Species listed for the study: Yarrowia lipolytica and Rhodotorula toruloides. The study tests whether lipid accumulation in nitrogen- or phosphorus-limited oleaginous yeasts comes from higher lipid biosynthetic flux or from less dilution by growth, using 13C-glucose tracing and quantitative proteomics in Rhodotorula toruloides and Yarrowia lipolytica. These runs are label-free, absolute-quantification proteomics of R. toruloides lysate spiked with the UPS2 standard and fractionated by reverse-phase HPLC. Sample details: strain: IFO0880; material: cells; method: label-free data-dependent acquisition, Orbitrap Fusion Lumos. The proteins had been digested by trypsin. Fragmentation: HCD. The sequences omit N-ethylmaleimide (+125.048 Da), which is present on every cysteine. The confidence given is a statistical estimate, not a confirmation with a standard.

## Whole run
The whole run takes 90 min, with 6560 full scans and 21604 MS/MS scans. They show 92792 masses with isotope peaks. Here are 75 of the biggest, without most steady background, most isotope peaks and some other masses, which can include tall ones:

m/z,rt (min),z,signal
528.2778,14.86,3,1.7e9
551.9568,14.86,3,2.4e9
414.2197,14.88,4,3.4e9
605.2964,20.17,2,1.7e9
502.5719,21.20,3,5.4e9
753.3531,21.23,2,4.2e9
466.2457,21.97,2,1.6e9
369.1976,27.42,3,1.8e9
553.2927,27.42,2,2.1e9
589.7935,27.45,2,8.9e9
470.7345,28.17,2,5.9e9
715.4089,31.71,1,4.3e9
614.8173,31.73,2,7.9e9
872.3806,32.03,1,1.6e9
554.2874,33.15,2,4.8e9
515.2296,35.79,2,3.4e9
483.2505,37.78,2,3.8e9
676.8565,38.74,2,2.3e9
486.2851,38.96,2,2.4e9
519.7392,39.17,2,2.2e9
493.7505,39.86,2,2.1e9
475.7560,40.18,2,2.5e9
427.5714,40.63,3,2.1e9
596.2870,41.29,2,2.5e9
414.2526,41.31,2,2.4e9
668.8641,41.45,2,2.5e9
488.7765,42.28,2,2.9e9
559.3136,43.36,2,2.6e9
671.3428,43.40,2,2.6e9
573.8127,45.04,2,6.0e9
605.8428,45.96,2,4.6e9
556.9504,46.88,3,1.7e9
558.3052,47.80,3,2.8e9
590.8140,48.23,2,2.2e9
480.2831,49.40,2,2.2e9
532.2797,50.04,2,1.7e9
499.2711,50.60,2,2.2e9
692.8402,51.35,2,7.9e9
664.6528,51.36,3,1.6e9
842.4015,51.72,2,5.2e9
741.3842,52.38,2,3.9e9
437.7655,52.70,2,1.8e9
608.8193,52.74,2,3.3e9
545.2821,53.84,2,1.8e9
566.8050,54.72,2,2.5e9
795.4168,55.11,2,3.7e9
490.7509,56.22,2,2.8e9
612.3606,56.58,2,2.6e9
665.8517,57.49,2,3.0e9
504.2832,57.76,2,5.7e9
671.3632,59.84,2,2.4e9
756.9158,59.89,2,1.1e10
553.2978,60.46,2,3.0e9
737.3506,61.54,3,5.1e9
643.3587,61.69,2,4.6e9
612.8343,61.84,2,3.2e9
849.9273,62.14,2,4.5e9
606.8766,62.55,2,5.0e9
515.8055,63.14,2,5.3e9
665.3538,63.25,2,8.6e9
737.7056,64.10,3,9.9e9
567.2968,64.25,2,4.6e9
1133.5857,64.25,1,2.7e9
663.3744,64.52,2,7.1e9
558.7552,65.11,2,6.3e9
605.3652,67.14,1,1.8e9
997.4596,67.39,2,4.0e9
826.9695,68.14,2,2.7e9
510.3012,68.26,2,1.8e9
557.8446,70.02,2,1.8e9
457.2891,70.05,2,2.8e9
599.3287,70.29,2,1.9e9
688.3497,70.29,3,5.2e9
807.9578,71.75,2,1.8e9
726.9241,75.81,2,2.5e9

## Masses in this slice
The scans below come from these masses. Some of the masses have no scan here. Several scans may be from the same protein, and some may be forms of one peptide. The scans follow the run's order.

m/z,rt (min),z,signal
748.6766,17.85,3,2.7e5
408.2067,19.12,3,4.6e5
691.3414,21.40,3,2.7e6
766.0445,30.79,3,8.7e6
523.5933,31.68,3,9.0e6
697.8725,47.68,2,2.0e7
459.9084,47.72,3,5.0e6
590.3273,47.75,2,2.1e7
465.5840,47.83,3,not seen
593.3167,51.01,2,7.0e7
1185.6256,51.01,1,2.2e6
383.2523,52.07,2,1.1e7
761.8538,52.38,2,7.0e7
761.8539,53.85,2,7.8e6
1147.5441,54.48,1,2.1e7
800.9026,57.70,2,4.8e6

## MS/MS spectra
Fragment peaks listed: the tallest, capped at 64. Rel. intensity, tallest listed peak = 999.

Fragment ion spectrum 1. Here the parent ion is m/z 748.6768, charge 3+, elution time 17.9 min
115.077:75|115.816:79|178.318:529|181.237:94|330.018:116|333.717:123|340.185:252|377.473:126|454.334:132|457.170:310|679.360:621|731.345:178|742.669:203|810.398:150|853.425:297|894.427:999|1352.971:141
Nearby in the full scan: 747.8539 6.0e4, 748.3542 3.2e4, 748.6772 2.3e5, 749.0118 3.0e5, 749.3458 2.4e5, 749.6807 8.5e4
Peptide matches:
1. (pyro)-QSGNSPASASHNAAQSSPAAQHR: 0.60
Marked peaks: y6++ = 340.185, b5 = 457.170, y6 = 679.360, y14++ = 731.345, precursor-H2O+++ = 742.669, y16++ = 810.398, y8 = 853.425, y18++ = 894.427

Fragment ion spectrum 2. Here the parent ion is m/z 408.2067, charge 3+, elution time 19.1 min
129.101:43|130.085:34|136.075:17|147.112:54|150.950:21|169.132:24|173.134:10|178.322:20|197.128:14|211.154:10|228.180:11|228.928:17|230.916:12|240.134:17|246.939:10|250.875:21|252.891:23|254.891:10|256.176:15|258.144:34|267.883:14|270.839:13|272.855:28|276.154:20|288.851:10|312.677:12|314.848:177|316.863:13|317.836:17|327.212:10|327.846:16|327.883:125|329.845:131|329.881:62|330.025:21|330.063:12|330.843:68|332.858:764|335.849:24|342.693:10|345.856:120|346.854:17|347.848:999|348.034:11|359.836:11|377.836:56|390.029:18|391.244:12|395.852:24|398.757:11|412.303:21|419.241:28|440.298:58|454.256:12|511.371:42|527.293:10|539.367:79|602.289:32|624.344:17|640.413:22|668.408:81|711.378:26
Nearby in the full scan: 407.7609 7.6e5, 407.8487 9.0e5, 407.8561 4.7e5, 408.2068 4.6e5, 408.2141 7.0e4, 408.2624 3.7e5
Peptide matches:
1. EDAPVSPTAAHK: 0.65
Marked peaks: y1-H2O = 129.101, y1-NH3 = 130.085, y1 = 147.112, y6++ = 312.677, y9++ = 454.256, y5 = 527.293, y6 = 624.344, y7 = 711.378

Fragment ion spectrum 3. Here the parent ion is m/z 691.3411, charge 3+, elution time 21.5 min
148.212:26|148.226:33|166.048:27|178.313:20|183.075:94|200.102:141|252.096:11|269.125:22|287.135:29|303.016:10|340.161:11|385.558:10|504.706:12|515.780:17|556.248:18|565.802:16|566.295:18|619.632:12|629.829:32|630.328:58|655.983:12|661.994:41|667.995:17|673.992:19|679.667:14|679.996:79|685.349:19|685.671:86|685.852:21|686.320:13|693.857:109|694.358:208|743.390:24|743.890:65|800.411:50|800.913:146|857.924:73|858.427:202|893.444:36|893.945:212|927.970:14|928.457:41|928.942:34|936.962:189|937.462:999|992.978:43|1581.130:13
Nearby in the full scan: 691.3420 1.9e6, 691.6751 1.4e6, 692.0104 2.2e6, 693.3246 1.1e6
Peptide matches:
1. AQSADNVQQTTSSAARPSPR: 0.90
Marked peaks: b2-NH3 = 183.075, b2 = 200.102, b3-H2O = 269.125, b3 = 287.135, b4-H2O = 340.161, y11++ = 565.802, y12++ = 629.829, precursor-NH3+++ = 685.671, y13++ = 693.857, y14++ = 743.390, y15++ = 800.411, y16++ = 857.924, y17++ = 893.444, y18-NH3++ = 928.457, y18++ = 936.962

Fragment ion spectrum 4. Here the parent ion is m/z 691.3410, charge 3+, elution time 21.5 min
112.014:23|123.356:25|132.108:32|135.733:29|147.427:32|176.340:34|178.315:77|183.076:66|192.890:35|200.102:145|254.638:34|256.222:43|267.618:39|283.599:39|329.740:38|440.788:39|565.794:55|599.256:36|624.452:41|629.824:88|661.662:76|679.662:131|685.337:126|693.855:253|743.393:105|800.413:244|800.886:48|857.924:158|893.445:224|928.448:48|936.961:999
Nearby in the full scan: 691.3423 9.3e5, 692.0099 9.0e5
The same precursor as scan 3 and at about the same time. The peaks in common include scan 3's y11++, y12++, y13++, y14++, y15++, y16++, y17++ and y18++.
Peptide matches:
1. AQSADNVQQTTSSAARPSPR: 0.90
Marked peaks: b2-NH3 = 183.076, b2 = 200.102, y11++ = 565.794, y12++ = 629.824, precursor-H2O+++ = 685.337, y13++ = 693.855, y14++ = 743.393, y15++ = 800.413, y16++ = 857.924, y17++ = 893.445, y18-NH3++ = 928.448, y18++ = 936.961

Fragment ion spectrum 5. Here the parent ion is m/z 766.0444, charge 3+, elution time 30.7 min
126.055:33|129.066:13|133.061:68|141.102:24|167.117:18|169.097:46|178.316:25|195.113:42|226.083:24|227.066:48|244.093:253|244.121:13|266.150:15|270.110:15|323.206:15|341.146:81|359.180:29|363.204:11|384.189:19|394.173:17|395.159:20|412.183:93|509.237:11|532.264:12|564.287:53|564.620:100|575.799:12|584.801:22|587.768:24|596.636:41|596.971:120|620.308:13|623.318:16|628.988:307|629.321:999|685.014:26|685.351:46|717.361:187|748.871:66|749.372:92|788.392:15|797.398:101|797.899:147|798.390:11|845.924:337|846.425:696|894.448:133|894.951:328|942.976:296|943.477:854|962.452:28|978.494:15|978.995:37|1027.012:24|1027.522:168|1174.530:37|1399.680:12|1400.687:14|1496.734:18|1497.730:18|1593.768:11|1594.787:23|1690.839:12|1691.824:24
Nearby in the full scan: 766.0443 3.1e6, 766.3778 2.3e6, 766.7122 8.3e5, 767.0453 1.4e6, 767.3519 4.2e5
Peptide matches:
1. DQPAPPPPPPKPDSSAPSSSSPR: 0.99
Marked peaks: b2-H2O = 226.083, b2-NH3 = 227.066, b2 = 244.093, internal PAP = 266.150, internal PPK = 323.206, b3 = 341.146, y7++ = 359.180, internal PAPP = 363.204, a4 = 384.189, b4-H2O = 394.173, b4-NH3 = 395.159, b4 = 412.183, b5 = 509.237, y12++ = 587.768, y21+++ = 685.014, y21+++ isotope = 685.351, y15++ = 748.871, y15++ isotope = 749.372, y8 = 788.392, y16++ = 797.398, y16++ isotope = 797.899, y17++ = 845.924, y18++ = 894.448, y19++ = 942.976, y10 = 962.452, y20++ = 978.494, y21++ = 1027.012, y12 = 1174.530, y14 = 1399.680, y14 isotope = 1400.687, y15 = 1496.734, y15 isotope = 1497.730, y17 = 1690.839

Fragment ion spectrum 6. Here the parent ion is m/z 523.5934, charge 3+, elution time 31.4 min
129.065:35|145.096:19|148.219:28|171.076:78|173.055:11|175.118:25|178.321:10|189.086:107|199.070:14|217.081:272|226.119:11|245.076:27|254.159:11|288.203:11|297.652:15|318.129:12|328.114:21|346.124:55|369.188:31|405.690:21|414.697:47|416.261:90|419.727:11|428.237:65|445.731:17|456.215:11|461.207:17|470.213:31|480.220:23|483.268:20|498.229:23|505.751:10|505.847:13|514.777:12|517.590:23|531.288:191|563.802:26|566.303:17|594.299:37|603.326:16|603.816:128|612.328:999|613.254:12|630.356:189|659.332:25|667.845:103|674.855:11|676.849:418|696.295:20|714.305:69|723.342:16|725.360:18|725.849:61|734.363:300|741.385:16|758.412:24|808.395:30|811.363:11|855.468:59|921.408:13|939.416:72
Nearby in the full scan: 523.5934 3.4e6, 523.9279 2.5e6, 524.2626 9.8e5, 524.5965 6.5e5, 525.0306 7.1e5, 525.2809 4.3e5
Peptide matches:
1. TDEPRDPQVDQLR: 0.99
Marked peaks: y1 = 175.118, a2 = 189.086, b2-H2O = 199.070, b2 = 217.081, internal PQ = 226.119, internal DE = 245.076, internal PR = 254.159, y2 = 288.203, a3 = 318.129, b3-H2O = 328.114, b3 = 346.124, internal PRD = 369.188, y3 = 416.261, y7-NH3++ = 419.727, y7++ = 428.237, b8-H2O++ = 461.207, b8++ = 470.213, internal DEPR = 498.229, precursor-H2O+++ = 517.590, y4 = 531.288, y9++ = 563.802, internal PRDPQ = 594.299, y10-H2O++ = 603.326, y10-NH3++ = 603.816, y10++ = 612.328, y5 = 630.356, y11-H2O++ = 667.845, y11++ = 676.849, b6-H2O = 696.295, b6 = 714.305, y12-H2O++ = 725.360, y12-NH3++ = 725.849, y12++ = 734.363, y6-NH3 = 741.385, y6 = 758.412, b7 = 811.363, y7 = 855.468, b8-H2O = 921.408, b8 = 939.416

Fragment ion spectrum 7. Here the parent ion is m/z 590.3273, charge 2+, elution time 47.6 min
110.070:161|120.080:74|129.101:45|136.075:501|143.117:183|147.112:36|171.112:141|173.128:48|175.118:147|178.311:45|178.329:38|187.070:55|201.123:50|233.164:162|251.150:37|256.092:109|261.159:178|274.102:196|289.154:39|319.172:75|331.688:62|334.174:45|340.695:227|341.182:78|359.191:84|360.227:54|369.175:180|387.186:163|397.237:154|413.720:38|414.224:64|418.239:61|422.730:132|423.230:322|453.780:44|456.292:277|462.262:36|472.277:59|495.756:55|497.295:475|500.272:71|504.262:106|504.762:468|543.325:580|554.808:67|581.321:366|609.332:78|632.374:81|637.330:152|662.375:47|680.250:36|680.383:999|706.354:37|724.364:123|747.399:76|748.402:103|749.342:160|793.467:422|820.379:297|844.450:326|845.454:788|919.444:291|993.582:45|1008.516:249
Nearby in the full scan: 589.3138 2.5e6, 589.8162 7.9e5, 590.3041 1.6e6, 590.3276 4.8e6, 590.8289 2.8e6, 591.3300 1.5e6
Peptide matches:
1. ADSLLHSPALR: 0.99
Marked peaks: H immonium = 110.070, internal SL-CO = 173.128, y1 = 175.118, b2 = 187.070, internal SL = 201.123, internal LH = 251.150, b3-H2O = 256.092, b3 = 274.102, b6++ = 319.172, y6-H2O++ = 331.688, y6++ = 340.695, a4 = 359.191, b4-H2O = 369.175, b4 = 387.186, y7++ = 397.237, y8++ = 453.780, y4 = 456.292, a5 = 472.277, y9++ = 497.295, b5 = 500.272, y5 = 543.325, y10++ = 554.808, precursor-H2O++ = 581.321, a6 = 609.332, b6 = 637.330, y6-H2O = 662.375, y6 = 680.383, b7-H2O = 706.354, b7 = 724.364, y7 = 793.467, y9 = 993.582

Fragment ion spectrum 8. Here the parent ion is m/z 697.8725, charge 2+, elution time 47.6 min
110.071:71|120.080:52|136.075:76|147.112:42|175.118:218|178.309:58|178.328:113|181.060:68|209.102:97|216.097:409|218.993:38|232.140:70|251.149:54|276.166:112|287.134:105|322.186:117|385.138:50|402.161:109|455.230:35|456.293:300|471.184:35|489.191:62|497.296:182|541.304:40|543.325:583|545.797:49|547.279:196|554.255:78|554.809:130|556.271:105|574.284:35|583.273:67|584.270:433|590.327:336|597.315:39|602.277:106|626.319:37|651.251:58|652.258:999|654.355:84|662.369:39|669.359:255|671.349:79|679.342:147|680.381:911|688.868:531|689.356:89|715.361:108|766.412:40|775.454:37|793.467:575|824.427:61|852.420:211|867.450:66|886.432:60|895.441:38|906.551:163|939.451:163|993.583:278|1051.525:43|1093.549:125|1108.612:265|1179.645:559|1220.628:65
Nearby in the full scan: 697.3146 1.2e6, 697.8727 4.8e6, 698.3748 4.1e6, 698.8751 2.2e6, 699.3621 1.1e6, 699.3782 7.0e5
Compared with scan 7, this peptide measures about 215.09 Da heavier. Recurring here: scan 7's y1, y4, y5, y6, y7, y9, y9++ and y10++. Moved by the same mass: that scan's b2 to 402.161 (b4 here), b3 to 489.191 (b5 here), b4 to 602.277 (b6 here), b5 to 715.361 (b7 here), b6 to 852.420 (b8 here).
Peptide matches:
1. SQADSLLHSPALR: 0.99
Marked peaks: H immonium = 110.071, y1 = 175.118, b2 = 216.097, internal LH = 251.149, b3 = 287.134, b4-NH3 = 385.138, b4 = 402.161, y4 = 456.293, b5-H2O = 471.184, b5 = 489.191, y9++ = 497.296, y5 = 543.325, y10-H2O++ = 545.797, y10++ = 554.809, a6 = 574.284, b6-H2O = 584.270, y11++ = 590.327, b6 = 602.277, y12++ = 654.355, y6-H2O = 662.369, y6 = 680.381, precursor-H2O++ = 688.868, precursor-NH3++ = 689.356, b7 = 715.361, y7-H2O = 775.454, y7 = 793.467, a8 = 824.427, b8 = 852.420, y8 = 906.551, b9 = 939.451, y9 = 993.583, y10 = 1108.612, y11 = 1179.645, b12 = 1220.628

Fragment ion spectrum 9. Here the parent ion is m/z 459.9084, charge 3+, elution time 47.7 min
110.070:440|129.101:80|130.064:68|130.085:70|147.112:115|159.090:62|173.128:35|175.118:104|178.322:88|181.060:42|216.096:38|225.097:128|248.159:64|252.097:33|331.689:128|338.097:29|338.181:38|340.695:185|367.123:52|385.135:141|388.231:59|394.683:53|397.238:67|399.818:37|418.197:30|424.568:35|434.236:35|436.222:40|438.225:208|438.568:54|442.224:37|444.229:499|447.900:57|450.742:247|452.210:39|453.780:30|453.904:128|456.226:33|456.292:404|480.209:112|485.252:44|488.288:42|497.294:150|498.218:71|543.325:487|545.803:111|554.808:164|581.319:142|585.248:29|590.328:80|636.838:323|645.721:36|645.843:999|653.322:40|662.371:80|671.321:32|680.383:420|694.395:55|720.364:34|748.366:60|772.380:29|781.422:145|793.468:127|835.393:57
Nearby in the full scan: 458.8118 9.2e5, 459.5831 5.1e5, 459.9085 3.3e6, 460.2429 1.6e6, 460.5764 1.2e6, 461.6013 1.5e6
Against scan 8, this peptide measures about 17.03 Da lighter. The peaks in common include that scan's y1, y4, y5, y6, y7, y9++, y10++ and y11++. Moved by the same mass, divided by the ion's charge: that scan's b4 to 385.135, b6 to 585.248, b8 to 835.393, y12++ to 645.843.
Peptide matches:
1. SQ(-nh3)ADSLLHSPALR: 0.75
Marked peaks: H immonium = 110.070, y1 = 175.118, b2-H2O = 181.060, internal HS = 225.097, b3-H2O = 252.097, y6-H2O++ = 331.689, internal LHS = 338.181, y6++ = 340.695, b4-H2O = 367.123, b4 = 385.135, y7-H2O++ = 388.231, y7++ = 397.238, b8++ = 418.197, y8++ = 453.780, precursor-H2O+++ = 453.904, y4 = 456.292, y9-H2O++ = 488.288, y9++ = 497.294, y5 = 543.325, y10-H2O++ = 545.803, y10++ = 554.808, y11-H2O++ = 581.319, b6 = 585.248, y11++ = 590.328, y12-H2O++ = 636.838, y12++ = 645.843, y6-H2O = 662.371, y6 = 680.383, y7 = 793.468, b8 = 835.393

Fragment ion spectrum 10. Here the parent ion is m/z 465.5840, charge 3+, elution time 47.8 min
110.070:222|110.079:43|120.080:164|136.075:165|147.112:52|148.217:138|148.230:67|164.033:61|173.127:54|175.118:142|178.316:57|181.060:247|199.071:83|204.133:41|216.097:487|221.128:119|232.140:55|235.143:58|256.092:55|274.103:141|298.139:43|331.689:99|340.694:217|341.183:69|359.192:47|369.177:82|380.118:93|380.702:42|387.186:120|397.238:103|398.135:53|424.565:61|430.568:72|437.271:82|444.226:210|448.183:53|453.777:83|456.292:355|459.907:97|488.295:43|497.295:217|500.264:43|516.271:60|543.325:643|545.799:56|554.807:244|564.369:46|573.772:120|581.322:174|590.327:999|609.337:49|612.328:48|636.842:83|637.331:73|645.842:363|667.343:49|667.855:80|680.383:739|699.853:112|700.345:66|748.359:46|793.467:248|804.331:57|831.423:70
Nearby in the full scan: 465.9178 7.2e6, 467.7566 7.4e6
The same neutral mass as scan 8, in a different charge state and at about the same time. Recurring here: that scan's y1, y4, y5, y6, y7, y9++, y10++ and y11++.
Peptide matches:
1. SQADSLLHSPALR: 0.99
Marked peaks: H immonium = 110.070, y1 = 175.118, b2-NH3 = 199.071, b2 = 216.097, internal ADS-H2O = 256.092, internal ADS = 274.103, y6-H2O++ = 331.689, y6++ = 340.694, internal ADSL = 387.186, y7++ = 397.238, y8++ = 453.777, y4 = 456.292, precursor-NH3+++ = 459.907, y9-H2O++ = 488.295, y9++ = 497.295, y5 = 543.325, y10-H2O++ = 545.799, y10++ = 554.807, y11-H2O++ = 581.322, y11++ = 590.327, y12-NH3++ = 645.842, y6 = 680.383, y7 = 793.467

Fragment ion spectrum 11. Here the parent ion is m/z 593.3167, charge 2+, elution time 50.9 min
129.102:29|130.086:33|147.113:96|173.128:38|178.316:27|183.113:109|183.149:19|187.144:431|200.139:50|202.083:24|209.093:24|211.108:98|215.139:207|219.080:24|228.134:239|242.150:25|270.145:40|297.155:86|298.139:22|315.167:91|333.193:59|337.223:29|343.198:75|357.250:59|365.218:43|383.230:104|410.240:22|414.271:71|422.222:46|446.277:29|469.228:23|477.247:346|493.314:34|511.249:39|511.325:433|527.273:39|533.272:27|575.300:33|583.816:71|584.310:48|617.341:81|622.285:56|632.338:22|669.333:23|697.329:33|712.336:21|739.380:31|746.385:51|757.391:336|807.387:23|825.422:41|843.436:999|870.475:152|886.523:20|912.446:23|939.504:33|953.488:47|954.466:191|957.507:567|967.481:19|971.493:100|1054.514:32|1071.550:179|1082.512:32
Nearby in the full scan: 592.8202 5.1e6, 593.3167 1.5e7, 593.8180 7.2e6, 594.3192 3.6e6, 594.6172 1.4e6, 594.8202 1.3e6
Peptide matches:
1. TLQPEGNLWK: 0.99
Marked peaks: y1-H2O = 129.102, y1-NH3 = 130.086, y1 = 147.113, a2 = 187.144, internal NL-CO = 200.139, b2 = 215.139, internal NL = 228.134, internal LQ = 242.150, y2 = 333.193, b3 = 343.198, y7++ = 422.222, y3 = 446.277, y8-H2O++ = 477.247, internal PEGNL = 511.249, precursor-H2O++ = 584.310, y5 = 617.341, internal PEGNLW = 697.329, y6 = 746.385, y7-H2O = 825.422, y7 = 843.436, y8-H2O = 953.488, y8-NH3 = 954.466, y8 = 971.493

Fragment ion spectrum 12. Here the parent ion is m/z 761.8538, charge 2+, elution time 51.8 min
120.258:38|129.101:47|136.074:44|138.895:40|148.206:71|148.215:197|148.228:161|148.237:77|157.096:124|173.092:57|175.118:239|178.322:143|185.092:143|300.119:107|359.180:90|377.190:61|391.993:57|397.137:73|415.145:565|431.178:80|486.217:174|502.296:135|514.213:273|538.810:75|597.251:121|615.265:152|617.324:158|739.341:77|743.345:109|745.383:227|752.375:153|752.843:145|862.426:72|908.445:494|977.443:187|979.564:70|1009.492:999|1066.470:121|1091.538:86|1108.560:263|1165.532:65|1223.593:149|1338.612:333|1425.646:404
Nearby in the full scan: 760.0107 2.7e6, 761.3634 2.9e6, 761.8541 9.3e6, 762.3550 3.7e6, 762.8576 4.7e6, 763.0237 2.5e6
Peptide matches:
1. PSDDVTYQDLVDR: 0.99
Marked peaks: Y immonium = 136.074, a2 = 157.096, y1 = 175.118, b2 = 185.092, b3 = 300.119, b4-H2O = 397.137, b4 = 415.145, internal DDVT = 431.178, a5 = 486.217, y4 = 502.296, b5 = 514.213, b6-H2O = 597.251, b6 = 615.265, y5 = 617.324, y6 = 745.383, precursor-H2O++ = 752.843, y7 = 908.445, y8 = 1009.492, y9-NH3 = 1091.538, y9 = 1108.560, y10 = 1223.593, y11 = 1338.612, y12 = 1425.646

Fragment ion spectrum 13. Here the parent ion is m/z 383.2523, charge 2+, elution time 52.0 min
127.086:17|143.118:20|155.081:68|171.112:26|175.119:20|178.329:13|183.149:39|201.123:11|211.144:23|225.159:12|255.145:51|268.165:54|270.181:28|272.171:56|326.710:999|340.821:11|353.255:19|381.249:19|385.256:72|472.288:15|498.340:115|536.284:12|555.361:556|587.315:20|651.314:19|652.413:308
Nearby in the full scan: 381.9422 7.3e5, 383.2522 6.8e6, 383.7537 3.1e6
Peptide matches:
1. IPGLLPR: 0.95
Marked peaks: internal PG-CO = 127.086, internal GL-CO = 143.118, internal PG = 155.081, internal GL = 171.112, y1 = 175.119, a2 = 183.149, b2 = 211.144, y2-NH3 = 255.145, b3 = 268.165, y2 = 272.171, y6++ = 326.710, a4 = 353.255, b4 = 381.249, y3 = 385.256, y4 = 498.340, y5 = 555.361, y6 = 652.413

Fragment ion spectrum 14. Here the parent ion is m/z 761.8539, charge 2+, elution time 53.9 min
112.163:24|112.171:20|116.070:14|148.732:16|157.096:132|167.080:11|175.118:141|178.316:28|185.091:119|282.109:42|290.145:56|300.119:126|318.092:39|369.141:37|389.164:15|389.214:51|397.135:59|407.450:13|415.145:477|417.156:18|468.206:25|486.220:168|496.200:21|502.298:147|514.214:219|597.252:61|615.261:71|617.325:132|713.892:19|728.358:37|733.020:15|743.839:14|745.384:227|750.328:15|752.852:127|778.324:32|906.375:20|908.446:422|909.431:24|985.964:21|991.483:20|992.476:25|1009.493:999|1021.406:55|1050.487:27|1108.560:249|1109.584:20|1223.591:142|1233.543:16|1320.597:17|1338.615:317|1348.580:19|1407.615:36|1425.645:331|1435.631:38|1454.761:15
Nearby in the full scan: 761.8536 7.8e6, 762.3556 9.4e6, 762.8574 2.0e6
The same precursor as scan 12, but 2 min later. Recurring here: that scan's y5, y6, y7, y8, y9, y10, y11 and y12.
Peptide matches:
1. PSDDVTYQDLVDR: 0.99
Marked peaks: a2 = 157.096, b2-H2O = 167.080, y1 = 175.118, b2 = 185.091, b3-H2O = 282.109, y2 = 290.145, b3 = 300.119, internal SDD = 318.092, y3 = 389.214, b4-H2O = 397.135, b4 = 415.145, a5 = 486.220, b5-H2O = 496.200, y4 = 502.298, b5 = 514.214, b6-H2O = 597.252, b6 = 615.261, y5 = 617.325, y6-NH3 = 728.358, y6 = 745.384, a7 = 750.328, precursor-H2O++ = 752.852, b7 = 778.324, b8 = 906.375, y7 = 908.446, y8-H2O = 991.483, y8-NH3 = 992.476, y8 = 1009.493, b9 = 1021.406, y9 = 1108.560, y10 = 1223.591, y11-H2O = 1320.597, y11 = 1338.615, b12 = 1348.580, y12 = 1425.645

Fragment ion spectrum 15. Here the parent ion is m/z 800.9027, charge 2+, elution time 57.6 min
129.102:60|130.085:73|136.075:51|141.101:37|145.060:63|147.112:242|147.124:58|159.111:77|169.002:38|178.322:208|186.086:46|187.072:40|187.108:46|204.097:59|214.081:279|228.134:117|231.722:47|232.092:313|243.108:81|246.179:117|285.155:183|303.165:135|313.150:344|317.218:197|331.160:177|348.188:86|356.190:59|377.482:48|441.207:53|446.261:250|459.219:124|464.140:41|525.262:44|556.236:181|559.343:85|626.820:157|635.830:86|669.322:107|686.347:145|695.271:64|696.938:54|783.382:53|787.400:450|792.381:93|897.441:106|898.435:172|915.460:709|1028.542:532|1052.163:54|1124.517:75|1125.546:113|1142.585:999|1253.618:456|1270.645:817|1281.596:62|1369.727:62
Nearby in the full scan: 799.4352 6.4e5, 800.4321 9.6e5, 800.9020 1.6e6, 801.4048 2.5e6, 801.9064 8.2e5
Peptide matches:
1. SGSVQNLQCIEAVK: 0.99
Marked peaks: y1-H2O = 129.102, y1-NH3 = 130.085, b2 = 145.060, y1 = 147.112, internal SV-CO = 159.111, internal SV = 187.108, a3 = 204.097, b3-H2O = 214.081, internal VQ = 228.134, b3 = 232.092, internal QN = 243.108, y2 = 246.179, a4 = 303.165, b4-H2O = 313.150, y3 = 317.218, b4 = 331.160, internal QNL = 356.190, b5-H2O = 441.207, y4 = 446.261, b5 = 459.219, b6-NH3 = 556.236, y5 = 559.343, y10-H2O++ = 626.820, y10++ = 635.830, b7-NH3 = 669.322, b7 = 686.347, y6 = 787.400, precursor-NH3++ = 792.381, y7-H2O = 897.441, y7-NH3 = 898.435, y7 = 915.460, y8 = 1028.542, y9-NH3 = 1125.546, y9 = 1142.585, y10-NH3 = 1253.618, y10 = 1270.645, y11 = 1369.727

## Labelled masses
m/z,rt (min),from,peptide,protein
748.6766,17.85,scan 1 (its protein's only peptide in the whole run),(pyro)-QSGNSPASASHNAAQSSPAAQHR (uncertain),"BY PROTMAP: gi|342320216|gb|EGU12158.1| transmembrane ATP-binding protein ABC transporter [Rhodotorula glutinis ATCC 204091] (A0A0K3CRN7), if the peptide is right (rests on one peptide)"
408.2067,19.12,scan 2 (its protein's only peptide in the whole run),EDAPVSPTAAHK (uncertain),"Uncharacterized protein (A0A0K3C4S4), if the peptide is right (rests on one peptide)"
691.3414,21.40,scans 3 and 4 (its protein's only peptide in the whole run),AQSADNVQQTTSSAARPSPR,BY PROTMAP: gi|647401781|emb|CDR48136.1| RHTO0S16e02036g1_1 [Rhodosporidium toruloides] (A0A0K3C8L9) (rests on one peptide)
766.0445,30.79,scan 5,DQPAPPPPPPKPDSSAPSSSSPR,CUE domain-containing protein (A0A0K3CHN6)
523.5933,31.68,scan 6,TDEPRDPQVDQLR,CUE domain-containing protein (A0A0K3CHN6)
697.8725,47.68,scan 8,SQADSLLHSPALR,BY PROTMAP: gi|342319741|gb|EGU11688.1| Proteophosphoglycan ppg4 [Rhodotorula glutinis ATCC 204091] (A0A0K3CGH8)
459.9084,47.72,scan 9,SQ(-nh3)ADSLLHSPALR (uncertain),"BY PROTMAP: gi|342319741|gb|EGU11688.1| Proteophosphoglycan ppg4 [Rhodotorula glutinis ATCC 204091] (A0A0K3CGH8), if the peptide is right"
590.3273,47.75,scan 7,ADSLLHSPALR,BY PROTMAP: gi|342319741|gb|EGU11688.1| Proteophosphoglycan ppg4 [Rhodotorula glutinis ATCC 204091] (A0A0K3CGH8)
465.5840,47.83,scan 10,SQADSLLHSPALR,BY PROTMAP: gi|342319741|gb|EGU11688.1| Proteophosphoglycan ppg4 [Rhodotorula glutinis ATCC 204091] (A0A0K3CGH8)
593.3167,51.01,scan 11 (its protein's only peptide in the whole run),TLQPEGNLWK,Ribosome biogenesis protein NOP53 (A0A0K3CAE7) (rests on one peptide)
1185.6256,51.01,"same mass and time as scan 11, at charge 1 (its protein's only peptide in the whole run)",TLQPEGNLWK,Ribosome biogenesis protein NOP53 (A0A0K3CAE7) (rests on one peptide)
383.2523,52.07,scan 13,IPGLLPR,CUE domain-containing protein (A0A0K3CHN6)
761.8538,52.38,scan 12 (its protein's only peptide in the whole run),PSDDVTYQDLVDR,Cyclin-dependent kinases regulatory subunit (A0A2T0A7K6) (rests on one peptide)
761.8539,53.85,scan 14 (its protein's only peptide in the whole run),PSDDVTYQDLVDR,Cyclin-dependent kinases regulatory subunit (A0A2T0A7K6) (rests on one peptide)
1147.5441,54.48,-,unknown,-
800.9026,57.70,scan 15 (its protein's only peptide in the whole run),SGSVQNLQCIEAVK,RHTO0S13e03730g1_1 (A0A061BAG9) (rests on one peptide)

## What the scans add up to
- Scans 5, 6 and 13: 3 peptides of CUE domain-containing protein (FGENESH: predicted gene_7.246, A0A0K3CHN6). These scans cover residues 56-68, 248-270 and 345-351 of its 412 residues.
- Scans 7, 8 and 10: 2 peptides of BY PROTMAP: gi|342319741|gb|EGU11688.1| Proteophosphoglycan ppg4 [Rhodotorula glutinis ATCC 204091] (FGENESH: predicted gene_6.438, A0A0K3CGH8). These scans cover residues 73-85 of its 548 residues. Scan 9 may belong here too.